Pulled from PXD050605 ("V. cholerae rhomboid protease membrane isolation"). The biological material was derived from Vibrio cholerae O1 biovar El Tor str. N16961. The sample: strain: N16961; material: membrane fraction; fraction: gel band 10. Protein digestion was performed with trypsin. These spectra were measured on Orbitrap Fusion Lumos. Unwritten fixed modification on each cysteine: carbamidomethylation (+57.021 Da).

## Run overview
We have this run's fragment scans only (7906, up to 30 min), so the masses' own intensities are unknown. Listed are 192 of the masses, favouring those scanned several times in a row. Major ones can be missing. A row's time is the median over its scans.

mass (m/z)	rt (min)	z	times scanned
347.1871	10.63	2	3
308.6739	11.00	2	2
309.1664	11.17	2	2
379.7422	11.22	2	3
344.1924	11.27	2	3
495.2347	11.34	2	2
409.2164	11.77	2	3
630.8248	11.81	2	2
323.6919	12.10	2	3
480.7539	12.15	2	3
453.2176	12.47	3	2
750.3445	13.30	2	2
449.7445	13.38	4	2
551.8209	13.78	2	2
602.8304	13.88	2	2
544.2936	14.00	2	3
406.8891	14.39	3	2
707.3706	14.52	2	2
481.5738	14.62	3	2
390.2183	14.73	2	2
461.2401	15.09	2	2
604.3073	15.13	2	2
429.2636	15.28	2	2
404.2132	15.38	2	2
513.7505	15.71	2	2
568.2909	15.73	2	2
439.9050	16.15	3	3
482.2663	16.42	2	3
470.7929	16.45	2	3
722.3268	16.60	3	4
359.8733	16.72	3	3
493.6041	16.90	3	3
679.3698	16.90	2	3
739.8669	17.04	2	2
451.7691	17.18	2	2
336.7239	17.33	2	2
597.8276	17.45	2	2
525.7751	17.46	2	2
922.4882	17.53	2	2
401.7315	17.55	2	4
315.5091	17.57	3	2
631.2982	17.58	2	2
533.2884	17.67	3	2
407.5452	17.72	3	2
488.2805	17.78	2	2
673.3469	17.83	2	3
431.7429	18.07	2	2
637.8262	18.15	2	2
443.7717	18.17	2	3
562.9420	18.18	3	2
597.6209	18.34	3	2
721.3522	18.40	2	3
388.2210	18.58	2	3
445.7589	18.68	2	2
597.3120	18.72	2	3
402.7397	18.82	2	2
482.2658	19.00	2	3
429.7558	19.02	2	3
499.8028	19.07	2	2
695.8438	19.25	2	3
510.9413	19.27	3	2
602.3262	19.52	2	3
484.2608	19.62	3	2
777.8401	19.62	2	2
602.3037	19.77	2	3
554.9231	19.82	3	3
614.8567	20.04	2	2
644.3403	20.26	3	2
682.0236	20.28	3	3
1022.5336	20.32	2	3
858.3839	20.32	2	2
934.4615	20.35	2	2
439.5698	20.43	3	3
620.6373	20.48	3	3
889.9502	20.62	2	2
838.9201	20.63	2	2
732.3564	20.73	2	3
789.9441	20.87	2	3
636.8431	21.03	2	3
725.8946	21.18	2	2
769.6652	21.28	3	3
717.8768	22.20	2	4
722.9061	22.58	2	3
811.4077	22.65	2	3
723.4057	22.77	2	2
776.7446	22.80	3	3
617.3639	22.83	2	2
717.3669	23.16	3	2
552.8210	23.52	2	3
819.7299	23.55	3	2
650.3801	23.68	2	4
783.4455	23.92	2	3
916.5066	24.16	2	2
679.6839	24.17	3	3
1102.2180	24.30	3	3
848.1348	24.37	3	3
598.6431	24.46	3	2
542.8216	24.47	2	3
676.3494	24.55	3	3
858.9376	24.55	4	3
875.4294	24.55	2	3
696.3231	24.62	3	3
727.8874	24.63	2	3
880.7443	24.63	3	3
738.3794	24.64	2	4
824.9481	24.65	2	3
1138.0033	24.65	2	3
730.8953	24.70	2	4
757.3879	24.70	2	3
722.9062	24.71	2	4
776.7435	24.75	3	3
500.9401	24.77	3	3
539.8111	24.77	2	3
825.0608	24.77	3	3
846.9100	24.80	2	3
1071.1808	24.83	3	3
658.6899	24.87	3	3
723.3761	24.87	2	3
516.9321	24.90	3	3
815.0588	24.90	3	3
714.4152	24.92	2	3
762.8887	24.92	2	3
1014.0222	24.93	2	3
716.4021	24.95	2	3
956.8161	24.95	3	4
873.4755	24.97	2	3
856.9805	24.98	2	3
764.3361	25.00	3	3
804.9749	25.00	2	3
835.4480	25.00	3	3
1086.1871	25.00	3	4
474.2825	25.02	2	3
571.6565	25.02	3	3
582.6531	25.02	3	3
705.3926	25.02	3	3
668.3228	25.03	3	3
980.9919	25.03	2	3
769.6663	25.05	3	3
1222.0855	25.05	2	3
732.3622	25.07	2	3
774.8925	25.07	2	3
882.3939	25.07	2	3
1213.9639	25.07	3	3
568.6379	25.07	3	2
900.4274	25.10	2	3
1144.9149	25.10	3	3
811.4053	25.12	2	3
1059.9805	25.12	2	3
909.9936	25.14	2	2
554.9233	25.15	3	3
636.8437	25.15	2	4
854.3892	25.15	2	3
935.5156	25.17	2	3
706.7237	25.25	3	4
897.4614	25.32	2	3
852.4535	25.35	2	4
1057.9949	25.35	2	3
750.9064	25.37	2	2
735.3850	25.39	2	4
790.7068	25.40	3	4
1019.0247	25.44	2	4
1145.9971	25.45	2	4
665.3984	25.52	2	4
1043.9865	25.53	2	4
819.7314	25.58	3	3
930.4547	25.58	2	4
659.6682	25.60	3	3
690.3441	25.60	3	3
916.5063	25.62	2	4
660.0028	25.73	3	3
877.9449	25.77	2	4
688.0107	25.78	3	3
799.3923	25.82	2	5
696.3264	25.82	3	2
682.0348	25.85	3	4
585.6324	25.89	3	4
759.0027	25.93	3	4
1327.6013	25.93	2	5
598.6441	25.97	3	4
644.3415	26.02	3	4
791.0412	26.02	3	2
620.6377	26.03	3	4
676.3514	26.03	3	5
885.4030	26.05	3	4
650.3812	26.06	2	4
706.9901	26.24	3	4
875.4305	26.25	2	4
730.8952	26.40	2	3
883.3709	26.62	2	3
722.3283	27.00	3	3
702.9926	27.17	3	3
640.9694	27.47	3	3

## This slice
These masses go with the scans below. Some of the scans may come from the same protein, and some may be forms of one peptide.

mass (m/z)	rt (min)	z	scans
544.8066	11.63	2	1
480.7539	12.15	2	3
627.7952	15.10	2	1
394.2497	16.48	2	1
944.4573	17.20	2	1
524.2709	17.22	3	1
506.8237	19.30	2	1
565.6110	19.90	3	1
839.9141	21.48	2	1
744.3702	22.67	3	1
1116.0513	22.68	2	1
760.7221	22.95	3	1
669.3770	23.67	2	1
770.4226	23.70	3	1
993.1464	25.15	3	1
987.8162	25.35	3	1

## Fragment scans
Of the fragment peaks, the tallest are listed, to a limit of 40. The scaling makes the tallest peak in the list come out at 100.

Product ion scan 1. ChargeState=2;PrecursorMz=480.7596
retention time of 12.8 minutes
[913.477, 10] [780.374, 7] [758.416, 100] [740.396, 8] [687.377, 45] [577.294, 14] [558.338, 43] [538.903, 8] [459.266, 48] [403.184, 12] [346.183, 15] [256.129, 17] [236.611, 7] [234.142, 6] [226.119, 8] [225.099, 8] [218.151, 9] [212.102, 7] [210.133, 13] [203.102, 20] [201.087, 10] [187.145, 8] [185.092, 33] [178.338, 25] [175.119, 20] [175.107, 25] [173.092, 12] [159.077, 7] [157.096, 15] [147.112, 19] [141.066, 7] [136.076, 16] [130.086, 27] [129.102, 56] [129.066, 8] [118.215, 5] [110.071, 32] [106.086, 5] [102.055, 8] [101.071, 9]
Peak labels: 175.12 (y1), 346.18 (y3), 459.27 (y4), 558.34 (y5), 687.38 (y6), 758.42 (y7), 203.10 (b2), 403.18 (b4), 740.40 (y7-18), 185.09 (b2-18), 256.13 (b3-18), 175.11 (a2), 173.09 (TA internal), 201.09 (AE internal), 102.06 (Imm-E)
Sequence: TTAEVINGR
P(correct): 0.99

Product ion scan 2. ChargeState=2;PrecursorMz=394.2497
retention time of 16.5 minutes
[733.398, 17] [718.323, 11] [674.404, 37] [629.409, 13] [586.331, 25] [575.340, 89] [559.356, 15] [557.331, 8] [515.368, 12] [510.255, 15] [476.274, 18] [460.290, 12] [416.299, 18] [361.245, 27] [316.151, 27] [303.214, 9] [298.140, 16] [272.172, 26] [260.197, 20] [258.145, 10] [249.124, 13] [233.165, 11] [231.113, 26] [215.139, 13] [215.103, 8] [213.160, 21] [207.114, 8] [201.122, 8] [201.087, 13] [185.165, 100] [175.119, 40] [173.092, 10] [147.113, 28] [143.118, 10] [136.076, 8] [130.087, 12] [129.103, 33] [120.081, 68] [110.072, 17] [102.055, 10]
Peak labels: 147.11 (y1), 260.20 (y2), 361.25 (y3), 476.27 (y4), 575.34 (y5), 674.40 (y6), 213.16 (b2), 129.10 (y1-18), 130.09 (y1-17), 557.33 (y5-18), 185.17 (a2), 215.10 (VD internal), 215.14 (TL internal), 298.14 (VDT-18 internal), 316.15 (VDT internal)
Sequence: LVVDTLK
P(correct): 0.99

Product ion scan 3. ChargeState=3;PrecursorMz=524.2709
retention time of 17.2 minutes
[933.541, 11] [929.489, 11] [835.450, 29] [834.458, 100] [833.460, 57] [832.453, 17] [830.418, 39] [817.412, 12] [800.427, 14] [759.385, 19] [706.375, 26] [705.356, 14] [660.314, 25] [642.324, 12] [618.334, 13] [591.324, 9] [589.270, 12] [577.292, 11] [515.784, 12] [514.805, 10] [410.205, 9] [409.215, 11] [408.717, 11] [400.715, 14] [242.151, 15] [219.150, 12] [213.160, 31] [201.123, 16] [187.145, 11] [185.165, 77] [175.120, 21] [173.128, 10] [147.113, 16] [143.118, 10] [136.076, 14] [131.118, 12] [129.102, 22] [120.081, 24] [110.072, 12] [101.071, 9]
Peak labels: 147.11 (y1), 589.27 (y5), 660.31 (y6), 759.39 (y7), 830.42 (y8), 929.49 (y9), 242.15 (b2), 642.32 (b7), 129.10 (y1-18), 101.07 (Imm-Q), 110.07 (Imm-H)
Sequence: LQSGANAVAVAMSHSK
P(correct): 0.90

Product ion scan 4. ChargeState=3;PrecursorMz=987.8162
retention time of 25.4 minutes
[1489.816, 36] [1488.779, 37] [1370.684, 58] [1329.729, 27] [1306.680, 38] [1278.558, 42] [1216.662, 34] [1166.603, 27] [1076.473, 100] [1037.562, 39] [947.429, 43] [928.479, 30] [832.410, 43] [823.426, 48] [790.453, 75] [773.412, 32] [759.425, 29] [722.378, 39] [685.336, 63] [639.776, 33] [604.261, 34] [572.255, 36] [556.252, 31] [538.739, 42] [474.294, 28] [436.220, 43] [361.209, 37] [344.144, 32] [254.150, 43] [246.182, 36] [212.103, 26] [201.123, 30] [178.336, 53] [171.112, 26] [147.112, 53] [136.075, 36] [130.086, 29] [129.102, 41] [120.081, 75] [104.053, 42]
Peak labels: 147.11 (y1), 246.18 (y2), 361.21 (y3), 474.29 (y4), 722.38 (y6), 823.43 (y7), 1037.56 (y9), 1166.60 (y10), 1370.68 (y12), 212.10 (b2), 572.26 (b6), 685.34 (b7), 832.41 (b8), 947.43 (b9), 1076.47 (b10), 1278.56 (b12), 129.10 (y1-18), 130.09 (y1-17), 759.43 (y7-64), 171.11 (LG internal), 201.12 (LS internal), 104.05 (Imm-M), 120.08 (Imm-F)
Sequence: NPAAM[+15.9949]ALFDEMALSLGFETITTM[+15.9949]IDVK
P(correct): 0.90
Runners-up: PNAAM[+15.9949]ALFDEMALSLGFETITTM[+15.9949]IDVK (0.05)
Two adjacent residues could be the other way round.

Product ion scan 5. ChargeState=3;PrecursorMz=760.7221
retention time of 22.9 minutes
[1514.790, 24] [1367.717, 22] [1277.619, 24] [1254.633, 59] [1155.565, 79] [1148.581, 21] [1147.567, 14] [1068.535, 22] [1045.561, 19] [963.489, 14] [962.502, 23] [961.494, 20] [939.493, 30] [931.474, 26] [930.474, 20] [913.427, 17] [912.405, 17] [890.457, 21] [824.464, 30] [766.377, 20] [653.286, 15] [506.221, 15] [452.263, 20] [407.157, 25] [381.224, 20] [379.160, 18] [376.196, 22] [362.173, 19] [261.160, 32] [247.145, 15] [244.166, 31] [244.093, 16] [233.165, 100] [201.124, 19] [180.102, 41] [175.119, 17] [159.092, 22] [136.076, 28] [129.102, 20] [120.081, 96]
Peak labels: 244.17 (y2), 381.22 (y3), 452.26 (y4), 824.46 (y8), 939.49 (y9), 1068.54 (y10), 1155.57 (y11), 1254.63 (y12), 1367.72 (y13), 1514.79 (y14), 261.16 (b2), 766.38 (b7), 129.10 (y1-18), 233.17 (a2), 244.09 (DAG internal), 247.15 (VF internal), 407.16 (DAGY internal), 120.08 (Imm-F), 136.08 (Imm-Y)
Sequence: LFDAGYVFIVSEDGTTIAHPK
P(correct): 0.99

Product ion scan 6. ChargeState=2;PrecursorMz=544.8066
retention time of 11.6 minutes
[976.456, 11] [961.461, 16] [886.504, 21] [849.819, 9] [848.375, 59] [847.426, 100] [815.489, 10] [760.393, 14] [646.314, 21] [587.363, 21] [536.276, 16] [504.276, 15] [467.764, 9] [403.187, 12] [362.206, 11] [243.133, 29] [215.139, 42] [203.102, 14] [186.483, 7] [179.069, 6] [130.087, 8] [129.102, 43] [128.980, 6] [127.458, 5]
Relative to scan 1, the neutral mass is about 128.09 Da heavier. The peaks in common include scan 1's b2 and b4. Moved by the same mass: that scan's y4 to 587.36 (y5 here), y6 to 815.49 (y7 here), y7 to 886.50 (y8 here).
Peak labels: 587.36 (y5), 815.49 (y7), 886.50 (y8), 203.10 (b2), 403.19 (b4), 129.10 (y1-18), 130.09 (y1-17)
Sequence: TTAEVINGRK
P(correct): 0.90

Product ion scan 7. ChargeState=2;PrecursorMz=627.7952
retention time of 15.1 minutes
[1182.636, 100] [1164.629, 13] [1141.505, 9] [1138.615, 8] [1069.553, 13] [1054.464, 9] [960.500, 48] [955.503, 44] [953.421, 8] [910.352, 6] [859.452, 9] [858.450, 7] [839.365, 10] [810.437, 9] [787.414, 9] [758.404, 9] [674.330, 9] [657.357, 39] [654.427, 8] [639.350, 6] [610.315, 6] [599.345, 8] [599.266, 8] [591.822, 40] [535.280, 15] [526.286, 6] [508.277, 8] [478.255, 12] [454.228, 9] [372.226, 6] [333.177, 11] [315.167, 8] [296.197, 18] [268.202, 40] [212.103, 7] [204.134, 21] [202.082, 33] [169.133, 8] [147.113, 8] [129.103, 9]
Peak labels: 147.11 (y1), 839.37 (y7), 953.42 (y8), 1054.46 (y9), 1141.51 (y10), 129.10 (y1-18)
Sequence: LSTNTDEEFAK
P(correct): 0.90
Likely co-fragmented peptide: SNVPALAACPQK, 2+, precursor 628.33. Ions: 202.08 (b2), 372.23 (y3), 674.33 (y6), 787.41 (y7), 858.45 (y8), 955.50 (y9)

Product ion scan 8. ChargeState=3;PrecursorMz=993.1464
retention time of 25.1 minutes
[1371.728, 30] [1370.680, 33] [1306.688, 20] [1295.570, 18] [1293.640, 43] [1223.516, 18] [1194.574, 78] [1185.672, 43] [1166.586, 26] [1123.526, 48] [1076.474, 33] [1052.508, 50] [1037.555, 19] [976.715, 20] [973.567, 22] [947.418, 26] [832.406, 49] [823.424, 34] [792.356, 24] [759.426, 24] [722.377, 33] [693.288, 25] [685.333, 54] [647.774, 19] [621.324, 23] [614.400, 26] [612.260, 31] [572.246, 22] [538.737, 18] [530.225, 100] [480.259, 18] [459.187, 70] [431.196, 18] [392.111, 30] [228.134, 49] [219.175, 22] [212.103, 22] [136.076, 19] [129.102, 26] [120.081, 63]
Peak labels: 621.32 (y5), 722.38 (y6), 823.42 (y7), 1037.56 (y9), 1166.59 (y10), 1370.68 (y12), 212.10 (b2), 572.25 (b6), 685.33 (b7), 832.41 (b8), 947.42 (b9), 1076.47 (b10), 129.10 (y1-18), 759.43 (y7-64), 1306.69 (y12-64), 1194.57 (y21-18^2+), 120.08 (Imm-F)
Sequence: NPAAM[+15.9949]ALFDEMSLSLGFETITTM[+15.9949]IDVK
P(correct): 0.90

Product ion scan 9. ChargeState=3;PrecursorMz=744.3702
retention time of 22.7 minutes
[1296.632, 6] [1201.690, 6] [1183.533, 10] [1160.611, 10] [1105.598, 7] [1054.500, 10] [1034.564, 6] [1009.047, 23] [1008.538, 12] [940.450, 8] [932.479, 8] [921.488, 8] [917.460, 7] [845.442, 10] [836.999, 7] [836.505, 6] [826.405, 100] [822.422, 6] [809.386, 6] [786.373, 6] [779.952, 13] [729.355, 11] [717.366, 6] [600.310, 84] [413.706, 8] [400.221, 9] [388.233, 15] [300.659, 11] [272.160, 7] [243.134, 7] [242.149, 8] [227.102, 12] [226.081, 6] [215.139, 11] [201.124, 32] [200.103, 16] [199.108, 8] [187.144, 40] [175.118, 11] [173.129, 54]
Peak labels: 175.12 (y1), 388.23 (y3), 600.31 (y5), 300.66 (y5^2+), 729.36 (y6), 826.41 (y7), 413.71 (y7^2+), 940.45 (y8), 1054.50 (y9), 1183.53 (y10), 1296.63 (y11), 201.12 (b2), 272.16 (b3), 400.22 (b4), 809.39 (y7-17), 717.37 (b7-18), 917.46 (b9-18), 173.13 (a2), 199.11 (PE-28 internal), 200.10 (AQ internal), 215.14 (IE-28 internal), 227.10 (PE internal), 243.13 (IE internal)
Sequence: SIAQYATSLIENNPEPDNVR
P(correct): 0.99

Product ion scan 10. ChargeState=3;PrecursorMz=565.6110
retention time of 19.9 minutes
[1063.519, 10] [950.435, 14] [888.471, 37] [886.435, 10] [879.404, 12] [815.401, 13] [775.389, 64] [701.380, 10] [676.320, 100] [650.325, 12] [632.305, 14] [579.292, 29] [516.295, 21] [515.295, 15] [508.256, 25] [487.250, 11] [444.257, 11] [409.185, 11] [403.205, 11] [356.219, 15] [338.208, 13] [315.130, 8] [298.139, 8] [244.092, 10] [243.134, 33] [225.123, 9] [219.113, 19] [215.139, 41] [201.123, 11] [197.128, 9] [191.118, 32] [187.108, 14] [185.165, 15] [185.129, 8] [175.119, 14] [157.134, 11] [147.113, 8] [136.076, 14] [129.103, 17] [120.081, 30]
Peak labels: 175.12 (y1), 409.19 (y3), 508.26 (y4), 579.29 (y5), 650.33 (y6), 879.40 (y8), 950.44 (y9), 1063.52 (y10), 219.11 (b2), 632.31 (b7), 444.26 (y4-64), 515.30 (y5-64), 815.40 (y8-64), 886.44 (y9-64), 191.12 (a2), 244.09 (AGD internal), 315.13 (AGDA internal), 120.08 (Imm-F)
Sequence: AFAGDAVIADNAAVM[+15.9949]SR
P(correct): 0.99
Likely co-fragmented peptide: ELLVCLNNR, 2+, precursor 565.80. Ions: 243.13 (b2), 356.22 (b3), 403.21 (y3), 676.32 (y5), 775.39 (y6), 888.47 (y7)

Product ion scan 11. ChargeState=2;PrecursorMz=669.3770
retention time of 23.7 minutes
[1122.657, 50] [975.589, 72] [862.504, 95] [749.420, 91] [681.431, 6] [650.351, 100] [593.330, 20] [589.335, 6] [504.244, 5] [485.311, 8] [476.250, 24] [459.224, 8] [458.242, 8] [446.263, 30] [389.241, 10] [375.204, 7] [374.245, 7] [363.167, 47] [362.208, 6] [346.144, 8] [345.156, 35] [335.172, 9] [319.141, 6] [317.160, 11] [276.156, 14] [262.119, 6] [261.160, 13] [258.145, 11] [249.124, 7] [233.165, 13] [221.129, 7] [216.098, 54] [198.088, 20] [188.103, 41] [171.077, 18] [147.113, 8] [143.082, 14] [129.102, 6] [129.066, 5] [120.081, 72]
Peak labels: 147.11 (y1), 276.16 (y2), 389.24 (y3), 446.26 (y4), 593.33 (y5), 650.35 (y6), 749.42 (y7), 862.50 (y8), 975.59 (y9), 1122.66 (y10), 216.10 (b2), 363.17 (b3), 476.25 (b4), 589.34 (b5), 129.10 (y1-18), 258.15 (y2-18), 198.09 (b2-18), 345.16 (b3-18), 346.14 (b3-17), 458.24 (b4-18), 459.22 (b4-17), 188.10 (a2), 335.17 (a3), 221.13 (TF-28 internal), 233.17 (FL-28 internal), 249.12 (TF internal), 261.16 (FL internal), 262.12 (GFG internal), 362.21 (TFL internal), 374.25 (FLL internal), 375.20 (GFGL internal), 120.08 (Imm-F)
Sequence: NTFLLVGFGLEK
P(correct): 0.99

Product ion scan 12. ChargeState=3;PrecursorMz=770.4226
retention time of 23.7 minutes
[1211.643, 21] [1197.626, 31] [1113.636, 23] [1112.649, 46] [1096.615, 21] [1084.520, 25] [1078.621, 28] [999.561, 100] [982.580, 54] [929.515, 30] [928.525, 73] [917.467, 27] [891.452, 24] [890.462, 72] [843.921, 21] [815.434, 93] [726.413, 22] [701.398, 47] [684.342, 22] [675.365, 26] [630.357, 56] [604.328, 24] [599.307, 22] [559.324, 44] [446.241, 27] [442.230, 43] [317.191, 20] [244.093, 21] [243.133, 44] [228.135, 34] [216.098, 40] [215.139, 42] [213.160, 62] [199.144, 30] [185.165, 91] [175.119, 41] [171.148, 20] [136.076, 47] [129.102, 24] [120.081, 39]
Peak labels: 175.12 (y1), 317.19 (y3), 446.24 (y4), 559.32 (y5), 630.36 (y6), 701.40 (y7), 815.43 (y8), 928.53 (y9), 999.56 (y10), 1112.65 (y11), 213.16 (b2), 442.23 (b4), 1084.52 (b10), 1197.63 (b11), 185.17 (a2), 215.14 (IE-28 internal), 216.10 (TN internal), 228.14 (IN internal), 243.13 (IE internal), 244.09 (DQ internal)
Sequence: VINDIADQTNLLALNAAIEAAR
P(correct): 0.99

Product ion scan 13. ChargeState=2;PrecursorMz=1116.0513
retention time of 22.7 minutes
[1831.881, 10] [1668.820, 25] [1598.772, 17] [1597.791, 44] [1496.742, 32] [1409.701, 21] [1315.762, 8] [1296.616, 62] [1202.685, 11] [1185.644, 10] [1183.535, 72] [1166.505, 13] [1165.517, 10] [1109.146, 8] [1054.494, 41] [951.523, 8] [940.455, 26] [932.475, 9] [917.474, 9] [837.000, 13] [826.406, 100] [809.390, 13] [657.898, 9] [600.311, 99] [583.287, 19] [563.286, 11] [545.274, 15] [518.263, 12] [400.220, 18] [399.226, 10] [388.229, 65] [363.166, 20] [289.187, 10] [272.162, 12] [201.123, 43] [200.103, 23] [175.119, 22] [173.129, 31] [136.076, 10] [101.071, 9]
The same neutral mass as scan 9, in a different charge state and at about the same time. The peaks in common include that scan's y1, y3, y5, y7, y8, y9, y10 and y11.
Peak labels: 175.12 (y1), 388.23 (y3), 600.31 (y5), 826.41 (y7), 940.46 (y8), 1054.49 (y9), 1183.54 (y10), 1296.62 (y11), 1409.70 (y12), 1496.74 (y13), 1597.79 (y14), 1668.82 (y15), 1831.88 (y16), 201.12 (b2), 272.16 (b3), 400.22 (b4), 563.29 (b5), 583.29 (y5-17), 809.39 (y7-17), 1165.52 (y10-18), 1166.51 (y10-17), 545.27 (b5-18), 917.47 (b9-18), 173.13 (a2), 200.10 (AQ internal), 363.17 (AQY internal), 101.07 (Imm-Q), 136.08 (Imm-Y)
Sequence: SIAQYATSLIENNPEPDNVR
P(correct): 0.99

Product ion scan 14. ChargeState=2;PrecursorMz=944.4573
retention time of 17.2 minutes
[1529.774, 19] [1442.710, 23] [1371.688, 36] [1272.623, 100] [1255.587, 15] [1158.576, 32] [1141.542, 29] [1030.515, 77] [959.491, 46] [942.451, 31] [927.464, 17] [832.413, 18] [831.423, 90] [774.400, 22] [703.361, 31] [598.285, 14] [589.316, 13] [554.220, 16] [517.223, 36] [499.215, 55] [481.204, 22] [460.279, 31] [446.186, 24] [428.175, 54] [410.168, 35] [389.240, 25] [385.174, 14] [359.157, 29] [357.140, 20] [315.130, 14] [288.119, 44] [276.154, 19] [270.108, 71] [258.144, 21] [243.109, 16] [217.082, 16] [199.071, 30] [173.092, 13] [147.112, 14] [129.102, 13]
Peak labels: 147.11 (y1), 276.15 (y2), 389.24 (y3), 460.28 (y4), 589.32 (y5), 703.36 (y6), 774.40 (y7), 831.42 (y8), 959.49 (y9), 1030.52 (y10), 1158.58 (y11), 1272.62 (y12), 1371.69 (y13), 1442.71 (y14), 1529.77 (y15), 217.08 (b2), 288.12 (b3), 359.16 (b4), 446.19 (b5), 517.22 (b6), 129.10 (y1-18), 258.14 (y2-18), 942.45 (y9-17), 1141.54 (y11-17), 1255.59 (y12-17), 199.07 (b2-18), 270.11 (b3-18), 428.18 (b5-18), 499.22 (b6-18), 598.29 (b7-18), 173.09 (TA internal), 243.11 (NQ internal), 315.13 (ANE internal)
Sequence: DTAASAVNQAQGANEALEK
P(correct): 0.99

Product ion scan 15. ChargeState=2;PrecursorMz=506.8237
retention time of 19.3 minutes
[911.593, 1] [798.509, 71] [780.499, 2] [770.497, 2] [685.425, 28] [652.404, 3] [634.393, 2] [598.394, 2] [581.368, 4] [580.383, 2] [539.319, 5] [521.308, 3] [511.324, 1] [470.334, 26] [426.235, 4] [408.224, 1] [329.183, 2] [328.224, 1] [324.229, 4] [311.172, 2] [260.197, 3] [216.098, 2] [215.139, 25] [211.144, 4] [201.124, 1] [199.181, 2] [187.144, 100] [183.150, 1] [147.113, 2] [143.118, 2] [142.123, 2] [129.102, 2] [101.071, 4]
Peak labels: 147.11 (y1), 260.20 (y2), 470.33 (y4), 598.39 (y5), 685.43 (y6), 798.51 (y7), 911.59 (y8), 215.14 (b2), 328.22 (b3), 129.10 (y1-18), 581.37 (y5-17), 780.50 (y7-18), 187.14 (a2), 183.15 (PL-28 internal), 201.12 (IS internal), 211.14 (PL internal), 216.10 (SQ internal), 311.17 (ISQ-18 internal), 324.23 (PLI internal), 329.18 (ISQ internal), 426.24 (ISQP internal), 101.07 (Imm-Q)
Sequence: TIISQPLIK
P(correct): 0.99

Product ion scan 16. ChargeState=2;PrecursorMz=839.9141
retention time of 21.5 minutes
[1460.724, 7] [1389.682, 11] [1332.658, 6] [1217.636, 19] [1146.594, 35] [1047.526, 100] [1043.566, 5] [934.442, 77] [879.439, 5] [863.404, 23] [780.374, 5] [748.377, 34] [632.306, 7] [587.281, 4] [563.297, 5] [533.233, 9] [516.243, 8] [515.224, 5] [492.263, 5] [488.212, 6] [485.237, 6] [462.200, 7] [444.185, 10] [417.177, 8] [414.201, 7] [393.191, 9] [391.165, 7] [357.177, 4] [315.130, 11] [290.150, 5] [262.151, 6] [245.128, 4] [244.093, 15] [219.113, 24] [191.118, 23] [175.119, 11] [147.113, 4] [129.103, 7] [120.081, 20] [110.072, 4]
Against scan 10, the neutral mass is about 16.00 Da lighter. Shared peaks include that scan's b2, b7 and y1. Moved by the same mass: that scan's y3 to 393.19, y4 to 492.26, y5 to 563.30, y8 to 863.40, y9 to 934.44.
Peak labels: 175.12 (y1), 262.15 (y2), 393.19 (y3), 492.26 (y4), 563.30 (y5), 748.38 (y7), 863.40 (y8), 934.44 (y9), 1047.53 (y10), 1146.59 (y11), 1217.64 (y12), 1332.66 (y13), 1389.68 (y14), 1460.72 (y15), 219.11 (b2), 290.15 (b3), 462.20 (b5), 533.23 (b6), 632.31 (b7), 444.19 (b5-18), 515.22 (b6-18), 191.12 (a2), 244.09 (AGD internal), 315.13 (AGDA internal), 414.20 (IADN internal), 120.08 (Imm-F)
Sequence: AFAGDAVIADNAAVMSR
P(correct): 0.99

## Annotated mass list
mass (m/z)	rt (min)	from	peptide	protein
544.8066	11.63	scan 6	TTAEVINGRK	Methyl-accepting chemotaxis protein (Q9KL26)
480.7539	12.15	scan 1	TTAEVINGR	Methyl-accepting chemotaxis protein (Q9KL26)
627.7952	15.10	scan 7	LSTNTDEEFAK	Methyl-accepting chemotaxis protein (Q9KL26)
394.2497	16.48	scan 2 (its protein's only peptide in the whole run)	LVVDTLK	fabH1 (rests on one peptide)
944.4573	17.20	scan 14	DTAASAVNQAQGANEALEK	Methyl-accepting chemotaxis protein (Q9KL26)
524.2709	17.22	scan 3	LQSGANAVAVAMSHSK	Methyl-accepting chemotaxis protein (Q9KL26)
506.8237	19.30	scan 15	TIISQPLIK	Methyl-accepting chemotaxis protein (Q9KL26)
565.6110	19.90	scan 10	AFAGDAVIADNAAVM[+15.9949]SR	Long-chain fatty acid transport protein (Q9KT62)
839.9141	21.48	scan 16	AFAGDAVIADNAAVMSR	Long-chain fatty acid transport protein (Q9KT62)
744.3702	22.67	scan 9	SIAQYATSLIENNPEPDNVR	Methyl-accepting chemotaxis protein (Q9KL26)
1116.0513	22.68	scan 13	SIAQYATSLIENNPEPDNVR	Methyl-accepting chemotaxis protein (Q9KL26)
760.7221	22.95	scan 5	LFDAGYVFIVSEDGTTIAHPK	Methyl-accepting chemotaxis protein (Q9KL26)
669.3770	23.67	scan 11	NTFLLVGFGLEK	Methyl-accepting chemotaxis protein (Q9KL26)
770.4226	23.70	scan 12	VINDIADQTNLLALNAAIEAAR	Methyl-accepting chemotaxis protein (Q9KL26)
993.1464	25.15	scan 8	NPAAM[+15.9949]ALFDEMSLSLGFETITTM[+15.9949]IDVK	a variant or close relative of Long-chain fatty acid transport protein (Q9KT62)
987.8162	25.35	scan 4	NPAAM[+15.9949]ALFDEMALSLGFETITTM[+15.9949]IDVK	Long-chain fatty acid transport protein (Q9KT62)

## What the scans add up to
- Scans 1, 3, 5, 6, 7, 9, 11, 12, 13, 14 and 15: 10 peptides of Methyl-accepting chemotaxis protein (VC_A0923, Q9KL26). These scans cover residues 80-130, 216-236, 348-358, 488-509 and 545-579 of its 652 residues.
- Scans 4, 8, 10 and 16: 3 peptides of Long-chain fatty acid transport protein (VC_1043, Q9KT62) or of its close relatives.